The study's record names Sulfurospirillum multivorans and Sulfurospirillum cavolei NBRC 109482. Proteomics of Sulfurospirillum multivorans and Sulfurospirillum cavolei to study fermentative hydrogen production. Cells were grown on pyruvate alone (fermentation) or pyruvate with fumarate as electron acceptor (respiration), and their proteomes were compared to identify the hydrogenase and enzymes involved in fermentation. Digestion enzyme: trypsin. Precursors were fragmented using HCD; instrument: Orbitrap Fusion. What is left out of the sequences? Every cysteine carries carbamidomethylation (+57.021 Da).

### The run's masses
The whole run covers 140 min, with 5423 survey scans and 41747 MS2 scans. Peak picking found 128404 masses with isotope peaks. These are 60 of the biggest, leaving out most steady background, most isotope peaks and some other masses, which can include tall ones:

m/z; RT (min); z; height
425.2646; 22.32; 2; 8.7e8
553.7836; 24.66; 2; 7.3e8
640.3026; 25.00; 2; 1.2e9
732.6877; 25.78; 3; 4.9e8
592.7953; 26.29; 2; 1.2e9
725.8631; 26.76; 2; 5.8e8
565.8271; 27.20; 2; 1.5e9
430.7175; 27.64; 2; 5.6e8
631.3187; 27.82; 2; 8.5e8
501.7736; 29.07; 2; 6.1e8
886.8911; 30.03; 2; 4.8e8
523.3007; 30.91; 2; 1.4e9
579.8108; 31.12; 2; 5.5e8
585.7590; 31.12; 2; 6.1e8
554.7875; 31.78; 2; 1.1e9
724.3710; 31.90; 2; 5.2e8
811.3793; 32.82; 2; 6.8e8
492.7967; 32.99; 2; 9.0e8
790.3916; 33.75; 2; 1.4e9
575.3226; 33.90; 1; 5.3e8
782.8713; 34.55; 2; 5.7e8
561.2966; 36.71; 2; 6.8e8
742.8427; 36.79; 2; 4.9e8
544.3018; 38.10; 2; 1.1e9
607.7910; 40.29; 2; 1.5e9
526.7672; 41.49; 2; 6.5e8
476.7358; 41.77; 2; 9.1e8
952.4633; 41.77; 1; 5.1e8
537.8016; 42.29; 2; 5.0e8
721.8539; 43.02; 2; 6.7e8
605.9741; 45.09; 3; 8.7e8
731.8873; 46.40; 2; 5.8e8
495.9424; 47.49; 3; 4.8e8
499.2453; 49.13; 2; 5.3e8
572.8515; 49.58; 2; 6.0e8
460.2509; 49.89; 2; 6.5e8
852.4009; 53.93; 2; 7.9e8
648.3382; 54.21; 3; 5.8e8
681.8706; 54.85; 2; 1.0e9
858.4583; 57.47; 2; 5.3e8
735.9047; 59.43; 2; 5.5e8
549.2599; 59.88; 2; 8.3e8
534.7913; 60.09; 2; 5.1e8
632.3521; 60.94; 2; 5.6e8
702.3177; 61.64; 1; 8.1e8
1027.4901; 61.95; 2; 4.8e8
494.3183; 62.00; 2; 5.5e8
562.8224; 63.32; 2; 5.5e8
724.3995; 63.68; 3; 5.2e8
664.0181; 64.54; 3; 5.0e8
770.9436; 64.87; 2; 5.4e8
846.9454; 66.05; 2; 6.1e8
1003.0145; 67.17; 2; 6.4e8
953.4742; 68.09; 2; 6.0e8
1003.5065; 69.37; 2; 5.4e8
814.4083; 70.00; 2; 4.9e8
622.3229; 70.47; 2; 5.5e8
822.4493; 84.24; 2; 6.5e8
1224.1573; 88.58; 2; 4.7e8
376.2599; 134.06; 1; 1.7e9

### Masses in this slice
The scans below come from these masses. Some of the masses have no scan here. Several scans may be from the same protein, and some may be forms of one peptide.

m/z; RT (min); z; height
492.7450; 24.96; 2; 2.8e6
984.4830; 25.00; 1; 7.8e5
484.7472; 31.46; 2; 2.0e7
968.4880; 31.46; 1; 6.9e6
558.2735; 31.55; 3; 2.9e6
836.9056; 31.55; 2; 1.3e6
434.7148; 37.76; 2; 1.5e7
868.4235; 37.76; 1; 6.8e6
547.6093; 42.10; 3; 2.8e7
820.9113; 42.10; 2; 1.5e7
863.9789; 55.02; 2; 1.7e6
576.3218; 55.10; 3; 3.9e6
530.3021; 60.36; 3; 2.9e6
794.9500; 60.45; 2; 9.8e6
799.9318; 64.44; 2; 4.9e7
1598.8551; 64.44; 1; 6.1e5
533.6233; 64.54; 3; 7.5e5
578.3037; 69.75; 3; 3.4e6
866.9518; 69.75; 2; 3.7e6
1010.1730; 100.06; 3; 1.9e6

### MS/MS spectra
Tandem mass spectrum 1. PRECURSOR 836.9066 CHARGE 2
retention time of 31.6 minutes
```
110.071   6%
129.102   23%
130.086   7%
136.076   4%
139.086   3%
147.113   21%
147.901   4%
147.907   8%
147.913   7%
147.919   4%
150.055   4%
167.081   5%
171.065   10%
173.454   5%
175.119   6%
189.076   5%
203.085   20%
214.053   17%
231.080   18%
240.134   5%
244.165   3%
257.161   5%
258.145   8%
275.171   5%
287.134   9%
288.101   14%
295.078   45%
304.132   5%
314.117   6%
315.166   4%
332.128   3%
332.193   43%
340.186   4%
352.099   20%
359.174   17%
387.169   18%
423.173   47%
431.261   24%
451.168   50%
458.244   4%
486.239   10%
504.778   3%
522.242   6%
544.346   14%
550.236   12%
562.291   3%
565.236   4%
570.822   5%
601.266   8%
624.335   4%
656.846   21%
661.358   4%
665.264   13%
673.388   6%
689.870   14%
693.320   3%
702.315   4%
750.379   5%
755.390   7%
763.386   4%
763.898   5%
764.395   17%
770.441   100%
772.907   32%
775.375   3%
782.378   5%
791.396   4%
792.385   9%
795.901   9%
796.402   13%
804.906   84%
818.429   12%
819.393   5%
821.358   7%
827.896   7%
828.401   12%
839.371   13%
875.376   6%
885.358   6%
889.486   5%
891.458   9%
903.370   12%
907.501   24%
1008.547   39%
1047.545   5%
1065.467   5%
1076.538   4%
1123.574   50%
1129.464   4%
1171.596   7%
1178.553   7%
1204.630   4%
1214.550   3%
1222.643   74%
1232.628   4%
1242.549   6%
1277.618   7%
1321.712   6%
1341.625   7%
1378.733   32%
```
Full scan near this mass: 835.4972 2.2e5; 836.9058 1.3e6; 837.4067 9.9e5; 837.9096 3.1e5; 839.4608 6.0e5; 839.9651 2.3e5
Ions assigned: 147.113 y1; 275.171 y2; 332.193 y3; 431.261 y4; 544.346 y5; 673.388 y6; 770.441 y7; 907.501 y8; 1008.547 y9; 504.778 y9++; 1123.574 y10; 562.291 y10++; 1222.643 y11; 1321.712 y12; 661.358 y12++; 1378.733 y13; 689.870 y13++; 763.386 y14++; 295.078 b2; 352.099 b3; 451.168 b4; 550.236 b5; 665.264 b6; 903.370 b8; 1129.464 b10; 565.236 b10++; 1242.549 b11; 1341.625 b12; 129.102 y1-H2O; 130.086 y1-NH3; 257.161 y2-H2O; 258.145 y2-NH3; 315.166 y3-NH3; 889.486 y8-H2O; 1204.630 y11-H2O; 231.080 b2-CH4SO; 288.101 b3-CH4SO; 387.169 b4-CH4SO; 486.239 b5-CH4SO; 601.266 b6-CH4SO; 702.315 b7-CH4SO; 839.371 b8-CH4SO; 885.358 b8-H2O; 1065.467 b10-CH4SO; 1178.553 b11-CH4SO; 1277.618 b12-CH4SO; 423.173 a4; 522.242 a5; 875.376 a8; 1214.550 a11; 804.906 parent-CH4SO++; 827.896 parent-H2O++; 304.132 int M[+15.9949]GV; 340.186 int PEI; 624.335 int PEIVGQ; 110.071 Imm-H; 828.401 parent-H2O++ isotope
Hits: {"M[+15.9949]M[+15.9949]GVVDTHPEIVGQK": "near certain, 99%"}
Protein: Iron-sulfur cluster carrier protein (SMUL_2402, A0AA86AQ77)

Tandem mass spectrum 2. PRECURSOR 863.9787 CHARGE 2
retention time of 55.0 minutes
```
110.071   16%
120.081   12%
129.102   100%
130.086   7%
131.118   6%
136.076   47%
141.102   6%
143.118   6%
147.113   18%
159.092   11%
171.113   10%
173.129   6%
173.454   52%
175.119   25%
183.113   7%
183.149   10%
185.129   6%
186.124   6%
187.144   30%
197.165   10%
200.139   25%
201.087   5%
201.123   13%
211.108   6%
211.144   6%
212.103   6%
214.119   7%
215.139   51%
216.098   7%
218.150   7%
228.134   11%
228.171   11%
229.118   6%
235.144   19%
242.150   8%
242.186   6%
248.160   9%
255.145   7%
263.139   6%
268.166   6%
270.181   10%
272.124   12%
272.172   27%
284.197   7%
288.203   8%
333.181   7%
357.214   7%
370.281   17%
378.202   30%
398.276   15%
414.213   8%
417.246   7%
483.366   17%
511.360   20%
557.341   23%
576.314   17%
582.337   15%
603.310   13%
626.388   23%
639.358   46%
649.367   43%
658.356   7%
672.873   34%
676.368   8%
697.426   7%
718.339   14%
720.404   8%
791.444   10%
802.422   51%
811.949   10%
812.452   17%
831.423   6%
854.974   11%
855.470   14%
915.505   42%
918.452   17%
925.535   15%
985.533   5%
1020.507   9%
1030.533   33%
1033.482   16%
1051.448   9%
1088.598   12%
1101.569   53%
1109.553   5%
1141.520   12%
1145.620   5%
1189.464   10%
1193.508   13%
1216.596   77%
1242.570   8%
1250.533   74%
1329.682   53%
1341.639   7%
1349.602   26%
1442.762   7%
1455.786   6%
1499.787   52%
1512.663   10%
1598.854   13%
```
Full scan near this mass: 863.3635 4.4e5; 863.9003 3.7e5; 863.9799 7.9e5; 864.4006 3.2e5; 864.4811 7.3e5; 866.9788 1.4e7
Ions assigned: 175.119 y1; 272.172 y2; 582.337 y5; 639.358 y6; 802.422 y7; 915.505 y8; 1030.533 y9; 1101.569 y10; 1216.596 y11; 1329.682 y12; 1442.762 y13; 1499.787 y14; 1598.854 y15; 228.171 b2; 398.276 b4; 511.360 b5; 626.388 b6; 697.426 b7; 812.452 b8; 925.535 b9; 1088.598 b10; 1145.620 b11; 1455.786 b14; 255.145 y2-NH3; 211.144 b2-NH3; 268.166 b3-NH3; 370.281 a4; 483.366 a5; 854.974 parent-H2O++; 855.470 parent-NH3++; 143.118 int GL-CO; 171.113 int GL; 186.124 int NV-CO; 201.123 int LD-CO; 212.103 int PN; 214.119 int NV; 229.118 int LD; 270.181 int VGL; 284.197 int GLL; 136.076 Imm-Y
Hits: {"KVGLLDADIYGPNVPR": "near certain, 99%"}
Protein: Iron-sulfur cluster carrier protein (SMUL_2402, A0AA86AQ77)

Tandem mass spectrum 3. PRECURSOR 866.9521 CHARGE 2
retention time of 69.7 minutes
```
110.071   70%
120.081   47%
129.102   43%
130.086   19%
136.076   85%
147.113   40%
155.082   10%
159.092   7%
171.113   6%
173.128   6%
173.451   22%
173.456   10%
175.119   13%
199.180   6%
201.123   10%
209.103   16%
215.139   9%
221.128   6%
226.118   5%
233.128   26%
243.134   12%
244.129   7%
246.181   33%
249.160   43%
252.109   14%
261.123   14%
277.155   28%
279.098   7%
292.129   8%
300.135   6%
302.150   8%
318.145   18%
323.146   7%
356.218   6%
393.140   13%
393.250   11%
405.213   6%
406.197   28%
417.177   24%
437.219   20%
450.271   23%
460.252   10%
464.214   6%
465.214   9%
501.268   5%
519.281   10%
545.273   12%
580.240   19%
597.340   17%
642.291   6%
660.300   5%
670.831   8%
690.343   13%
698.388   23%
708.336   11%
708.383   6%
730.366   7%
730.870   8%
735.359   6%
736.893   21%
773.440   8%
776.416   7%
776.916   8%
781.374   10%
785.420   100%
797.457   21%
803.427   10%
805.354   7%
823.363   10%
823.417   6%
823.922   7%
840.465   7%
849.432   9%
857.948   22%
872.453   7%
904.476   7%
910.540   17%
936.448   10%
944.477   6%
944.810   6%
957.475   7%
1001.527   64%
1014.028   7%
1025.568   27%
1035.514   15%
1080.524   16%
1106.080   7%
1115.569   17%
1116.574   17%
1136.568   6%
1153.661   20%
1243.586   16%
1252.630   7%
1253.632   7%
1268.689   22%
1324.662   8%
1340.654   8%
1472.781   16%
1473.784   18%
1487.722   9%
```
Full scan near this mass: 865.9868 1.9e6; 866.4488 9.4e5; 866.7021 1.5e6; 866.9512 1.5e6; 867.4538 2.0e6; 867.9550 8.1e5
Ions assigned: 147.113 y1; 246.181 y2; 393.250 y3; 450.271 y4; 597.340 y5; 698.388 y6; 797.457 y7; 910.540 y8; 1025.568 y9; 1153.661 y10; 1268.689 y11; 708.383 y12++; 1472.781 y13; 736.893 y13++; 785.420 y14++; 261.123 b2; 318.145 b3; 465.214 b4; 580.240 b5; 708.336 b6; 823.363 b7; 936.448 b8; 1035.514 b9; 1136.568 b10; 1340.654 b12; 670.831 b12++; 1487.722 b13; 129.102 y1-H2O; 130.086 y1-NH3; 776.416 y14-H2O++; 300.135 b3-H2O; 805.354 b7-H2O; 735.359 b13-H2O++; 233.128 a2; 437.219 a4; 857.948 parent-H2O++; 155.082 int PG; 173.128 int VT-CO; 201.123 int VT; 244.129 int DK; 302.150 int PGF; 405.213 int VTFG; 417.177 int PGFD; 545.273 int PGFDK; 660.300 int PGFDKD; 120.081 Imm-F; 136.076 Imm-Y; 776.916 y14-H2O++ isotope; 1473.784 y13 isotope
Hits: {"YPGFDKDIVTFGFVK": "near certain, 99%"}
Protein: Iron-sulfur cluster carrier protein (SMUL_2402, A0AA86AQ77)

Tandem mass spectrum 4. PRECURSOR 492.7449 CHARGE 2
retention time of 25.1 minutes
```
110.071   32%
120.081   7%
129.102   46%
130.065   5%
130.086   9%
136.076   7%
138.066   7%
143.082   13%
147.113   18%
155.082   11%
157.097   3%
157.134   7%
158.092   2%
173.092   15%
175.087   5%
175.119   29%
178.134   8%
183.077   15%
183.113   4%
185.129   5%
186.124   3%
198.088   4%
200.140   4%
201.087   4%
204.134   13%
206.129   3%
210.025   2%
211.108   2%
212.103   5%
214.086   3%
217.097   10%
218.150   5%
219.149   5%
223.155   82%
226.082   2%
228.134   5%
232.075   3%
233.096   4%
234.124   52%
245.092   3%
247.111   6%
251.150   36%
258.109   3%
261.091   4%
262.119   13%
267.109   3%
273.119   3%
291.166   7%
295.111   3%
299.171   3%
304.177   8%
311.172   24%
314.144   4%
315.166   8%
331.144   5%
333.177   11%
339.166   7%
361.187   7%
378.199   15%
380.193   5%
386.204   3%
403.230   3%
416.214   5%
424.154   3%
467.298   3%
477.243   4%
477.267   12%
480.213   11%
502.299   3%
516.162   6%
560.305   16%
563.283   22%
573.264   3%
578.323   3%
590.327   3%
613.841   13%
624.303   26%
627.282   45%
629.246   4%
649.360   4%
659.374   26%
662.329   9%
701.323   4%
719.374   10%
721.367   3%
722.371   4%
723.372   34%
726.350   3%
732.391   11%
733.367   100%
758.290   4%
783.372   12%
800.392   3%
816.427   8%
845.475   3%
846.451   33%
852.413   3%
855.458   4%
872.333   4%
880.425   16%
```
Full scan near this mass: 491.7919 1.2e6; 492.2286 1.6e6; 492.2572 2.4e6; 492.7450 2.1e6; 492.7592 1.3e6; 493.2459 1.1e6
Ions assigned: 147.113 y1; 204.134 y2; 291.166 y3; 378.199 y4; 477.267 y5; 624.303 y6; 723.372 y7; 262.119 b2; 361.187 b3; 129.102 y1-H2O; 130.086 y1-NH3; 186.124 y2-H2O; 560.305 y6-CH4SO; 659.374 y7-CH4SO; 245.092 b2-NH3; 234.124 a2; 120.081 Imm-F
Hits: {"NFVM[+15.9949]VSSGK": "near certain, 99%"}
Protein: Iron-sulfur cluster carrier protein (SMUL_2402, A0AA86AQ77)
Likely co-fragmented peptide: HIACVLDR [z=2] - 175.119 y1; 251.150 b2; 403.230 y3; 502.299 y4; 662.329 y5; 733.367 y6; 846.451 y7

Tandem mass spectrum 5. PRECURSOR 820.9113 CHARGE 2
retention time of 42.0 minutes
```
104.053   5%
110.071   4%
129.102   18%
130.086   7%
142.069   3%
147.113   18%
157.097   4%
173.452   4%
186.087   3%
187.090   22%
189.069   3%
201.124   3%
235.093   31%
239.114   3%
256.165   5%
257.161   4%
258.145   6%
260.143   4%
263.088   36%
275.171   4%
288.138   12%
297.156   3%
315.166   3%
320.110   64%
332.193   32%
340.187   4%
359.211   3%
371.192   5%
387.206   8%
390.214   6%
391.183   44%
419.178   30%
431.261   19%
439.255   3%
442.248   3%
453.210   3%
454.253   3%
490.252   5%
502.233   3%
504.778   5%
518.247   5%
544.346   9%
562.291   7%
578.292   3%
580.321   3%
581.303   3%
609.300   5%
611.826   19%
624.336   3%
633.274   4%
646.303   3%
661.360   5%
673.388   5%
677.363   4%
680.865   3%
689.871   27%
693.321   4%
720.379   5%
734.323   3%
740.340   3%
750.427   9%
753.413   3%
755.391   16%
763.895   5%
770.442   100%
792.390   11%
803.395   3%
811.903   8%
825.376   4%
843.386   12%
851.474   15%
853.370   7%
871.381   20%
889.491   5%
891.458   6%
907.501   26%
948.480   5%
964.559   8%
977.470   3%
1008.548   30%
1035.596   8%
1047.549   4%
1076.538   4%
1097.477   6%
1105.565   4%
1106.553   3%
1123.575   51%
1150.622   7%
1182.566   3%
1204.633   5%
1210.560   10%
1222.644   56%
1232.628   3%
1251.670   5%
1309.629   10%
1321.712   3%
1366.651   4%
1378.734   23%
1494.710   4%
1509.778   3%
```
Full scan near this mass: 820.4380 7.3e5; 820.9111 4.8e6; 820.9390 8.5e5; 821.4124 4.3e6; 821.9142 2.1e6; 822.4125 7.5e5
Against scan 1, the neutral mass is about 31.99 Da lighter. The peaks in common include that scan's y9++, y10, y10++, y11, y12, y12++, y13 and y13++. Moved by the same mass: scan 1's b2 to 263.088, b3 to 320.110, b4 to 419.178, b5 to 518.247, b6 to 633.274.
Ions assigned: 147.113 y1; 275.171 y2; 332.193 y3; 431.261 y4; 544.346 y5; 673.388 y6; 770.442 y7; 907.501 y8; 454.253 y8++; 1008.548 y9; 504.778 y9++; 1123.575 y10; 562.291 y10++; 1222.644 y11; 611.826 y11++; 1321.712 y12; 661.360 y12++; 1378.734 y13; 689.871 y13++; 1509.778 y14; 755.391 y14++; 263.088 b2; 320.110 b3; 419.178 b4; 518.247 b5; 633.274 b6; 734.323 b7; 871.381 b8; 1097.477 b10; 1210.560 b11; 1309.629 b12; 1366.651 b13; 1494.710 b14; 129.102 y1-H2O; 130.086 y1-NH3; 257.161 y2-H2O; 258.145 y2-NH3; 315.166 y3-NH3; 753.413 y7-NH3; 889.491 y8-H2O; 1105.565 y10-H2O; 1106.553 y10-NH3; 1204.633 y11-H2O; 680.865 y13-H2O++; 853.370 b8-H2O; 235.093 a2; 391.183 a4; 843.386 a8; 1182.566 a11; 811.903 parent-H2O++; 157.097 int GV; 186.087 int GQ; 189.069 int MG; 239.114 int TH; 256.165 int GVV; 288.138 int MGV; 340.187 int PEI; 371.192 int GVVD; 387.206 int MGVV; 439.255 int PEIV; 453.210 int VDTH; 624.336 int PEIVGQ; 104.053 Imm-M; 110.071 Imm-H
Hits: {"MMGVVDTHPEIVGQK": "near certain, 99%"}
Protein: Iron-sulfur cluster carrier protein (SMUL_2402, A0AA86AQ77)
Likely co-fragmented peptide: ISSTTDALTGLYNRK [z=2] - 201.124 b2; 490.252 b5; 580.321 y4; 750.427 y6; 851.474 y7; 964.559 y8; 1035.596 y9; 1150.622 y10; 1251.670 y11

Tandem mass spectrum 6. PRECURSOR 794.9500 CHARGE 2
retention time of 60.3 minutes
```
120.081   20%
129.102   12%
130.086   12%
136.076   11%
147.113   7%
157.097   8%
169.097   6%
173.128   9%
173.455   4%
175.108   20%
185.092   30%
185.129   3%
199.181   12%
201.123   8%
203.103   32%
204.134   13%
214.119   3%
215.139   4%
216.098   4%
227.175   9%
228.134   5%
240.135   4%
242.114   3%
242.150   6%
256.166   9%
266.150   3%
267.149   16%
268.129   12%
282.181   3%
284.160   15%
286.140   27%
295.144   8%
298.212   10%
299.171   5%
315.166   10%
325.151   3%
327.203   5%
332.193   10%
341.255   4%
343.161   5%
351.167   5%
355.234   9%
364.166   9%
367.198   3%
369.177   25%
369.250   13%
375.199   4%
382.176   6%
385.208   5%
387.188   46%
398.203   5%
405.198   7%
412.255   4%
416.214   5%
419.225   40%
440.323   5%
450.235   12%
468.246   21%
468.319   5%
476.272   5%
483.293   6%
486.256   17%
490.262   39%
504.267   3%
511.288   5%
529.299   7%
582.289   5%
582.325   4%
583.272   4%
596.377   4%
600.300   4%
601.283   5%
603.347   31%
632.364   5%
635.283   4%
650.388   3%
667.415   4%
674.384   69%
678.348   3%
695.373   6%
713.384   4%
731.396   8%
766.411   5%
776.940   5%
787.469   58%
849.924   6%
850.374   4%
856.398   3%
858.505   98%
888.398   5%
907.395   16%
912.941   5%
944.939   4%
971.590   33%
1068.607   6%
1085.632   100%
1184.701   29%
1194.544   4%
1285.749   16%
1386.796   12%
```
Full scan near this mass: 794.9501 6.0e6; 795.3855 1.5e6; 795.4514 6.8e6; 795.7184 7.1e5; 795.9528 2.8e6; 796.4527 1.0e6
Ions assigned: 147.113 y1; 204.134 y2; 332.193 y3; 419.225 y4; 490.262 y5; 603.347 y6; 674.384 y7; 787.469 y8; 858.505 y9; 971.590 y10; 1085.632 y11; 1184.701 y12; 1285.749 y13; 1386.796 y14; 203.103 b2; 405.198 b4; 504.267 b5; 731.396 b7; 129.102 y1-H2O; 130.086 y1-NH3; 315.166 y3-NH3; 1068.607 y11-NH3; 185.092 b2-H2O; 286.140 b3-H2O; 387.188 b4-H2O; 486.256 b5-H2O; 600.300 b6-H2O; 601.283 b6-NH3; 713.384 b7-H2O; 175.108 a2; 476.272 a5; 173.128 int TV-CO; 185.129 int LA; 201.123 int TV; 214.119 int VN; 216.098 int SQ; 228.134 int NL; 256.166 int AIA; 298.212 int LAI; 299.171 int NLA; 327.203 int VNL; 369.250 int LAIA; 412.255 int NLAI; 416.214 int TTVN
Hits: {"TTTTVNLAIALASQGK": "near certain, 99%"}
Protein: Iron-sulfur cluster carrier protein (SMUL_2402, A0AA86AQ77)

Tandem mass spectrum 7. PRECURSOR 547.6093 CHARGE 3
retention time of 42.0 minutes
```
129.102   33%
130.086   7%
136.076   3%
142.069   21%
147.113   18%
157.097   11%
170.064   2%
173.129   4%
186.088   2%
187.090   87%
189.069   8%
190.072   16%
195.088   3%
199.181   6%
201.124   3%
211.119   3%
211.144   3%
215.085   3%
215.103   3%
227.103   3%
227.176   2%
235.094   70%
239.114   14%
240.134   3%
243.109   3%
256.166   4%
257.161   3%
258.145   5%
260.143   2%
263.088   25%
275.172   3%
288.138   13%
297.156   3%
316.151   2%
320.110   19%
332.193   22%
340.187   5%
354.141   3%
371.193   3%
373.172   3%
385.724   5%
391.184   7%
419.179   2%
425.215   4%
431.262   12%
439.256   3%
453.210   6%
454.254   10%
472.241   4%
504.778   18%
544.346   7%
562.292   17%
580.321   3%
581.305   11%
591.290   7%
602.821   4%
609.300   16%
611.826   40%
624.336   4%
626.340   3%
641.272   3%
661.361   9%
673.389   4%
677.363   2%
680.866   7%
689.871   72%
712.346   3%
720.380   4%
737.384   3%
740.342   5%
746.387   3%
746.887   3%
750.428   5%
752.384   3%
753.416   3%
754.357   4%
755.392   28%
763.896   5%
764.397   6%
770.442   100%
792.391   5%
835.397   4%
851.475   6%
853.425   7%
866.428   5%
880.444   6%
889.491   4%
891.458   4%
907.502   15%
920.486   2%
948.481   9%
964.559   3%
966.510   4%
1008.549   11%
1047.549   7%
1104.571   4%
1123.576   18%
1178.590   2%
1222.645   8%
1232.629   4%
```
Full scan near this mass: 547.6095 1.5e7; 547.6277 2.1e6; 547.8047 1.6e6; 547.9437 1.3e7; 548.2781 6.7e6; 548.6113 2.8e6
The same neutral mass as scan 5, at another charge and at about the same time. The peaks in common include that scan's y9++, y10, y10++, y11, y11++, y12++, y13++ and y14++.
Ions assigned: 147.113 y1; 275.172 y2; 332.193 y3; 431.262 y4; 544.346 y5; 673.389 y6; 770.442 y7; 385.724 y7++; 907.502 y8; 454.254 y8++; 1008.549 y9; 504.778 y9++; 1123.576 y10; 562.292 y10++; 1222.645 y11; 611.826 y11++; 661.361 y12++; 689.871 y13++; 755.392 y14++; 263.088 b2; 320.110 b3; 419.179 b4; 129.102 y1-H2O; 130.086 y1-NH3; 257.161 y2-H2O; 258.145 y2-NH3; 753.416 y7-NH3; 889.491 y8-H2O; 602.821 y11-H2O++; 680.866 y13-H2O++; 746.387 y14-H2O++; 235.094 a2; 391.184 a4; 157.097 int GV; 186.088 int GQ; 189.069 int MG; 211.119 int TH-CO; 215.103 int VD; 227.103 int PE; 239.114 int TH; 256.166 int GVV; 288.138 int MGV; 316.151 int VDT; 340.187 int PEI; 354.141 int DTH; 371.193 int GVVD; 439.256 int PEIV; 453.210 int VDTH; 624.336 int PEIVGQ; 746.887 y14-H2O++ isotope
Hits: {"MMGVVDTHPEIVGQK": "near certain, 99%"}
Protein: Iron-sulfur cluster carrier protein (SMUL_2402, A0AA86AQ77)

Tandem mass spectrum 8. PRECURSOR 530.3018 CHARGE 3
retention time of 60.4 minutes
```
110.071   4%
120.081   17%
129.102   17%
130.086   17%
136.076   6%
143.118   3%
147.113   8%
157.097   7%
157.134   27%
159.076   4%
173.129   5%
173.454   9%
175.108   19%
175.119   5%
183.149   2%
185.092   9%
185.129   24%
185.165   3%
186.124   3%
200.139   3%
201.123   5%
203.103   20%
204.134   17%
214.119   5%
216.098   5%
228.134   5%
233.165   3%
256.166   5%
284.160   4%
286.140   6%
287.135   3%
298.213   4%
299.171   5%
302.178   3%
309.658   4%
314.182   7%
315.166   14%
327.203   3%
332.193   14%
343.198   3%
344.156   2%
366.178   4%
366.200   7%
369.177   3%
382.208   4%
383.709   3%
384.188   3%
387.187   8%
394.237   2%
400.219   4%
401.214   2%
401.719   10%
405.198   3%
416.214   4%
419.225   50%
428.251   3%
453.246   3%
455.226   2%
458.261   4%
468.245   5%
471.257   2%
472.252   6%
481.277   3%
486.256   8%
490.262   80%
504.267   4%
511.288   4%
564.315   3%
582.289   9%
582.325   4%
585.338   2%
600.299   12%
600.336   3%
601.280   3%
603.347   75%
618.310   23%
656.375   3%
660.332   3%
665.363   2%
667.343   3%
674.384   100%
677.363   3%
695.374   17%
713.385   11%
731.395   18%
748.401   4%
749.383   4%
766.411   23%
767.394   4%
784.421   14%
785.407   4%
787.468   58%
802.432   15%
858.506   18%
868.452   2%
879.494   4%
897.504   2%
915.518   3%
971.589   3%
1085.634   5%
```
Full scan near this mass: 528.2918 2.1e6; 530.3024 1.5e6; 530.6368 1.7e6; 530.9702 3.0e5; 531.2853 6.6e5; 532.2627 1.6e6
Same neutral mass as scan 6, at another charge and at about the same time. Shared peaks include that scan's y4, y5, y6, y7, y8, y9, y10 and y11.
Ions assigned: 147.113 y1; 204.134 y2; 332.193 y3; 419.225 y4; 490.262 y5; 603.347 y6; 302.178 y6++; 674.384 y7; 787.468 y8; 394.237 y8++; 858.506 y9; 971.589 y10; 1085.634 y11; 203.103 b2; 405.198 b4; 504.267 b5; 618.310 b6; 731.395 b7; 802.432 b8; 915.518 b9; 129.102 y1-H2O; 130.086 y1-NH3; 186.124 y2-H2O; 314.182 y3-H2O; 315.166 y3-NH3; 401.214 y4-H2O; 472.252 y5-H2O; 585.338 y6-H2O; 656.375 y7-H2O; 185.092 b2-H2O; 286.140 b3-H2O; 387.187 b4-H2O; 486.256 b5-H2O; 600.299 b6-H2O; 601.280 b6-NH3; 713.385 b7-H2O; 784.421 b8-H2O; 785.407 b8-NH3; 897.504 b9-H2O; 175.108 a2; 157.134 int LA-CO; 159.076 int AS; 173.129 int TV-CO; 185.129 int LA; 200.139 int NL-CO; 201.123 int TV; 214.119 int VN; 216.098 int SQ; 228.134 int NL; 256.166 int AIA; 287.135 int ASQ; 298.213 int LAI; 299.171 int NLA; 327.203 int VNL; 343.198 int ALAS; 344.156 int ASQG; 400.219 int LASQ; 416.214 int TTVN; 428.251 int TVNL
Hits: {"TTTTVNLAIALASQGK": "near certain, 99%"}
Protein: Iron-sulfur cluster carrier protein (SMUL_2402, A0AA86AQ77)

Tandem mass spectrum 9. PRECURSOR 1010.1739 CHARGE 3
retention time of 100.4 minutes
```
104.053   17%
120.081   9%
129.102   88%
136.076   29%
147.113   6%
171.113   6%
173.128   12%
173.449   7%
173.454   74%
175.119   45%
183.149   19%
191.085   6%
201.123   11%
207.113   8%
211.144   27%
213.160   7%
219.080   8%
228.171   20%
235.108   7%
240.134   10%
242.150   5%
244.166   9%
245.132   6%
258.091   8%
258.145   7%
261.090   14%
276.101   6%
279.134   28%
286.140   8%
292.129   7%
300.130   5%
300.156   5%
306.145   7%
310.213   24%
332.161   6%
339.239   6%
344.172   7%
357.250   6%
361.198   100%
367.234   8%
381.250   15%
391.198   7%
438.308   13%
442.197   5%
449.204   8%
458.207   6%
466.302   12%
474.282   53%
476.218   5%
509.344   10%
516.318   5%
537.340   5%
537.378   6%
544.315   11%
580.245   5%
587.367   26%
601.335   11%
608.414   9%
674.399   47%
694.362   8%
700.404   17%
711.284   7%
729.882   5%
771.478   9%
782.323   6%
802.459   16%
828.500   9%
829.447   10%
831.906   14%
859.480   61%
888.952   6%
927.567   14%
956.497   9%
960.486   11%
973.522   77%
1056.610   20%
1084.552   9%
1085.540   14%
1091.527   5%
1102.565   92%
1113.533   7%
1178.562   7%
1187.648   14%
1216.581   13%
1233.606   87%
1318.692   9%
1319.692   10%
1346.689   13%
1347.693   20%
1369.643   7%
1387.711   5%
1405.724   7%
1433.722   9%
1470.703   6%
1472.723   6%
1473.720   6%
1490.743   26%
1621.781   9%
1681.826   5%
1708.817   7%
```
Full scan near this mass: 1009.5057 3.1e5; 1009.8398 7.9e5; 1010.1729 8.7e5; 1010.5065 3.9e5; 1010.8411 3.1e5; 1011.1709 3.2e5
Ions assigned: 175.119 y1; 361.198 y2; 474.282 y3; 587.367 y4; 674.399 y5; 802.459 y6; 859.480 y7; 973.522 y8; 1102.565 y9; 1233.606 y10; 1346.689 y11; 1433.722 y12; 1490.743 y13; 1621.781 y14; 1708.817 y15; 228.171 b2; 438.308 b4; 537.378 b5; 608.414 b6; 771.478 b7; 828.500 b8; 927.567 b9; 1056.610 b10; 1187.648 b11; 1318.692 b12; 1405.724 b13; 344.172 y2-NH3; 956.497 y8-NH3; 1084.552 y9-H2O; 1085.540 y9-NH3; 1216.581 y10-NH3; 1472.723 y13-H2O; 1473.720 y13-NH3; 211.144 b2-NH3; 1387.711 b13-H2O; 694.362 b13-H2O++; 831.906 b16-H2O++; 171.113 int VA; 173.128 int SL-CO; 191.085 int MS-CO; 201.123 int SL; 207.113 int AY-CO; 213.160 int IV; 219.080 int MS; 235.108 int AY; 240.134 int GSL-H2O; 245.132 int LM; 258.091 int SMG-H2O; 258.145 int GSL; 261.090 int EM; 276.101 int SMG; 286.140 int GVE; 292.129 int AYG; 300.130 int NGQ; 310.213 int PIV; 339.239 int KPI; 381.250 int PIVA; 391.198 int VAYG; 449.204 int YGVE; 544.315 int PIVAY; 601.335 int PIVAYG; 104.053 Imm-M; 136.076 Imm-Y; 1319.692 b12 isotope; 1347.693 y11 isotope
Hits: {"VKPIVAYGVEMMSMGSLMENGQSLIWR at M+2": "near certain, 99%"}
Protein: Iron-sulfur cluster carrier protein (SMUL_2402, A0AA86AQ77)

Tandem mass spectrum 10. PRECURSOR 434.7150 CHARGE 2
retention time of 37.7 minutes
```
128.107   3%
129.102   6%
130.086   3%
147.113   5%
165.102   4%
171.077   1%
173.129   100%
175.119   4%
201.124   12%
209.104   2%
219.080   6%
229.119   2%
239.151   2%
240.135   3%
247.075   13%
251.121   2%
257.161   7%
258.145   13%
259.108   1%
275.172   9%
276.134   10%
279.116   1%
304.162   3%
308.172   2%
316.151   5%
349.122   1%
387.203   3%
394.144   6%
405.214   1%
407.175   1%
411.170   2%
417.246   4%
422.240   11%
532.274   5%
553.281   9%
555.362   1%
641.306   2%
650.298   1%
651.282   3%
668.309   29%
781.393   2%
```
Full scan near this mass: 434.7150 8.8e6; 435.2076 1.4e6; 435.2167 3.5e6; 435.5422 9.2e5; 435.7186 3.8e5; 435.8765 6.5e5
Ions assigned: 147.113 y1; 275.172 y2; 422.240 y3; 553.281 y4; 668.309 y5; 781.393 y6; 201.124 b2; 316.151 b3; 129.102 y1-H2O; 130.086 y1-NH3; 257.161 y2-H2O; 258.145 y2-NH3; 405.214 y3-NH3; 650.298 y5-H2O; 651.282 y5-NH3; 173.129 a2; 219.080 int DM-CO; 229.119 int LD; 247.075 int DM; 251.121 int MF-CO; 276.134 int FQ; 279.116 int MF; 394.144 int DMF; 407.175 int MFQ
Hits: {"SLDMFQK": "near certain, 99%"}
Protein: Iron-sulfur cluster carrier protein (SMUL_2402, A0AA86AQ77)

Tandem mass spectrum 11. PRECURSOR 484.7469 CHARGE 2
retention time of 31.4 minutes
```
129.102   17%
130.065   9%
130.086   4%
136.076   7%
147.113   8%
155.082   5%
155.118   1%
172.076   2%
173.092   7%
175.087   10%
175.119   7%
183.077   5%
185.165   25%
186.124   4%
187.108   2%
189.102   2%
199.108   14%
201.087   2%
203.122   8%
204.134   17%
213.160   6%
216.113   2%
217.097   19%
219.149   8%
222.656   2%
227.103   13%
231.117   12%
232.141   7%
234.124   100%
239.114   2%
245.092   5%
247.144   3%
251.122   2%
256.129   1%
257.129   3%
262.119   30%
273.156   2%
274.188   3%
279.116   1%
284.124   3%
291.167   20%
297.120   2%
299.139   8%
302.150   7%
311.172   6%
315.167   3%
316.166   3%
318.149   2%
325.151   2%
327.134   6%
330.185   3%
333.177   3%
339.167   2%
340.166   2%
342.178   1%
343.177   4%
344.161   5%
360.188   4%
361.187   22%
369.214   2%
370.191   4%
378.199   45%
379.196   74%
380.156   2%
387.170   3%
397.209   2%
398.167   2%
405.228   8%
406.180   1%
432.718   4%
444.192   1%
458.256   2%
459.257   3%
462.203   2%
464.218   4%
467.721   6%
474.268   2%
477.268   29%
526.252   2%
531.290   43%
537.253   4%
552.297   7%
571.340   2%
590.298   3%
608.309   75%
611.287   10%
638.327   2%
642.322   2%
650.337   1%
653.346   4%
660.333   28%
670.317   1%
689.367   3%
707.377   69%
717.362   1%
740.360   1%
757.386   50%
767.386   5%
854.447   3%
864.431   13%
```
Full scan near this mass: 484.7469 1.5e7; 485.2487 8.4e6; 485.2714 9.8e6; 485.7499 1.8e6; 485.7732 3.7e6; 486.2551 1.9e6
Compared with scan 4, the neutral mass is about 16.00 Da lighter. Shared peaks include that scan's b2, b3, y1, y2, y3, y4 and y5. Shifted by that mass: that scan's y6 to 608.309, y7 to 707.377.
Ions assigned: 147.113 y1; 204.134 y2; 291.167 y3; 378.199 y4; 477.268 y5; 608.309 y6; 707.377 y7; 854.447 y8; 262.119 b2; 361.187 b3; 129.102 y1-H2O; 130.086 y1-NH3; 186.124 y2-H2O; 187.108 y2-NH3; 273.156 y3-H2O; 360.188 y4-H2O; 459.257 y5-H2O; 590.298 y6-H2O; 689.367 y7-H2O; 245.092 b2-NH3; 343.177 b3-H2O; 344.161 b3-NH3; 234.124 a2; 203.122 int VM-CO; 219.149 int FV-CO; 231.117 int VM; 247.144 int FV; 318.149 int MVS; 330.185 int VMV
Hits: {"NFVMVSSGK": "near certain, 99%"}
Protein: Iron-sulfur cluster carrier protein (SMUL_2402, A0AA86AQ77)
Likely co-fragmented peptide: LVPEGIEGR [z=2] - 175.119 y1; 213.160 b2; 232.141 y2; 474.268 y4; 531.290 y5; 660.333 y6; 757.386 y7

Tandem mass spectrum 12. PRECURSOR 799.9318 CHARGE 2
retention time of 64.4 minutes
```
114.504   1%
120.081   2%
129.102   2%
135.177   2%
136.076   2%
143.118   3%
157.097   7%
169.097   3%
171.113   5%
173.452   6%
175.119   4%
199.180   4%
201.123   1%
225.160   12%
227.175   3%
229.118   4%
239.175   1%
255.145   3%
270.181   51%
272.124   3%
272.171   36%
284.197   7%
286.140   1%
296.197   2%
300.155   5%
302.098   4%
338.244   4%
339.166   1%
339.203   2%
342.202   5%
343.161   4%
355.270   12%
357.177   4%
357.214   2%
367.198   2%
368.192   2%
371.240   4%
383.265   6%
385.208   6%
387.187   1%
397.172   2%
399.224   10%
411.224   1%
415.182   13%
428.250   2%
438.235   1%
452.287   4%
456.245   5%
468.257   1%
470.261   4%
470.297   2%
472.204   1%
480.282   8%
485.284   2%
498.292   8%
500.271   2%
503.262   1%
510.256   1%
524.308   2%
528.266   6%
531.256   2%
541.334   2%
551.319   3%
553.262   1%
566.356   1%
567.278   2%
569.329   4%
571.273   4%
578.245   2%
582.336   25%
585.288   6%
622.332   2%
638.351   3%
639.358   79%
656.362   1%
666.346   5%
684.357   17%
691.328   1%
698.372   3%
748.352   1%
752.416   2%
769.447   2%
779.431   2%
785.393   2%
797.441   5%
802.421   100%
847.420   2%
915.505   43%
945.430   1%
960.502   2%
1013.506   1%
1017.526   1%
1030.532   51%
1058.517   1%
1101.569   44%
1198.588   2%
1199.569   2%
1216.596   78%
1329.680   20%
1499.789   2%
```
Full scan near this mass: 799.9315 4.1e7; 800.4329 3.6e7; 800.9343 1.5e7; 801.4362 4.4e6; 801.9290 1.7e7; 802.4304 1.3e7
Relative to scan 2, this peptide measures about 128.09 Da lighter. Shared peaks include that scan's y6, y7, y8, y9, y10, y11, y12 and y14. Moved by the same mass: scan 2's b4 to 270.181 (b3 here), b5 to 383.265 (b4 here), b6 to 498.292 (b5 here), b7 to 569.329 (b6 here), b8 to 684.357 (b7 here).
Ions assigned: 175.119 y1; 272.171 y2; 371.240 y3; 485.284 y4; 582.336 y5; 639.358 y6; 802.421 y7; 915.505 y8; 1030.532 y9; 1101.569 y10; 1216.596 y11; 1329.680 y12; 1499.789 y14; 157.097 b2; 270.181 b3; 383.265 b4; 498.292 b5; 569.329 b6; 684.357 b7; 797.441 b8; 960.502 b9; 1017.526 b10; 255.145 y2-NH3; 468.257 y4-NH3; 622.332 y6-NH3; 785.393 y7-NH3; 1013.506 y9-NH3; 1198.588 y11-H2O; 1199.569 y11-NH3; 480.282 b5-H2O; 551.319 b6-H2O; 666.346 b7-H2O; 779.431 b8-H2O; 129.102 a2; 355.270 a4; 470.297 a5; 541.334 a6; 656.362 a7; 769.447 a8; 143.118 int GL-CO; 171.113 int GL; 199.180 int LL-CO; 201.123 int LD-CO; 227.175 int LL; 229.118 int LD; 284.197 int GLL; 300.155 int LDA; 302.098 int DAD; 342.202 int LLD; 368.192 int GPNV; 399.224 int GLLD; 415.182 int LDAD; 136.076 Imm-Y
Hits: {"VGLLDADIYGPNVPR": "near certain, 99%"}
Protein: Iron-sulfur cluster carrier protein (SMUL_2402, A0AA86AQ77)

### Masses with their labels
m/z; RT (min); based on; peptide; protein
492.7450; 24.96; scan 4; NFVM[+15.9949]VSSGK; Iron-sulfur cluster carrier protein (A0AA86AQ77)
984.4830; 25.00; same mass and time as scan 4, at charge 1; NFVM[+15.9949]VSSGK; Iron-sulfur cluster carrier protein (A0AA86AQ77)
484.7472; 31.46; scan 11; NFVMVSSGK; Iron-sulfur cluster carrier protein (A0AA86AQ77)
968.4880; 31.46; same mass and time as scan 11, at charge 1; NFVMVSSGK; Iron-sulfur cluster carrier protein (A0AA86AQ77)
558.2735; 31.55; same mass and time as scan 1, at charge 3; M[+15.9949]M[+15.9949]GVVDTHPEIVGQK; Iron-sulfur cluster carrier protein (A0AA86AQ77)
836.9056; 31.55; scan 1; M[+15.9949]M[+15.9949]GVVDTHPEIVGQK; Iron-sulfur cluster carrier protein (A0AA86AQ77)
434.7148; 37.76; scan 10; SLDMFQK; Iron-sulfur cluster carrier protein (A0AA86AQ77)
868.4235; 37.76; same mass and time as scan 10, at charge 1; SLDMFQK; Iron-sulfur cluster carrier protein (A0AA86AQ77)
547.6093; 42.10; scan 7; MMGVVDTHPEIVGQK; Iron-sulfur cluster carrier protein (A0AA86AQ77)
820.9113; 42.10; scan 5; MMGVVDTHPEIVGQK; Iron-sulfur cluster carrier protein (A0AA86AQ77)
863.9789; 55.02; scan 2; KVGLLDADIYGPNVPR; Iron-sulfur cluster carrier protein (A0AA86AQ77)
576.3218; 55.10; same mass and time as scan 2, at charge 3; KVGLLDADIYGPNVPR; Iron-sulfur cluster carrier protein (A0AA86AQ77)
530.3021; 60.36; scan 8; TTTTVNLAIALASQGK; Iron-sulfur cluster carrier protein (A0AA86AQ77)
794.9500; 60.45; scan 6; TTTTVNLAIALASQGK; Iron-sulfur cluster carrier protein (A0AA86AQ77)
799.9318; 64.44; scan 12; VGLLDADIYGPNVPR; Iron-sulfur cluster carrier protein (A0AA86AQ77)
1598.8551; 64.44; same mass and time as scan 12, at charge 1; VGLLDADIYGPNVPR; Iron-sulfur cluster carrier protein (A0AA86AQ77)
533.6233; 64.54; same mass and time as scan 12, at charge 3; VGLLDADIYGPNVPR; Iron-sulfur cluster carrier protein (A0AA86AQ77)
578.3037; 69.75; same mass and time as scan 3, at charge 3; YPGFDKDIVTFGFVK; Iron-sulfur cluster carrier protein (A0AA86AQ77)
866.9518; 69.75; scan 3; YPGFDKDIVTFGFVK; Iron-sulfur cluster carrier protein (A0AA86AQ77)
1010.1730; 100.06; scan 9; VKPIVAYGVEMMSMGSLMENGQSLIWR at M+2; Iron-sulfur cluster carrier protein (A0AA86AQ77)

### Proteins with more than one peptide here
- Scans 1, 2, 3, 4, 5, 6, 7, 8, 9, 10, 11 and 12: 8 peptides of Iron-sulfur cluster carrier protein (SMUL_2402, A0AA86AQ77). These scans cover residues 16-30, 100-108, 114-187 and 251-257 of its 376 residues.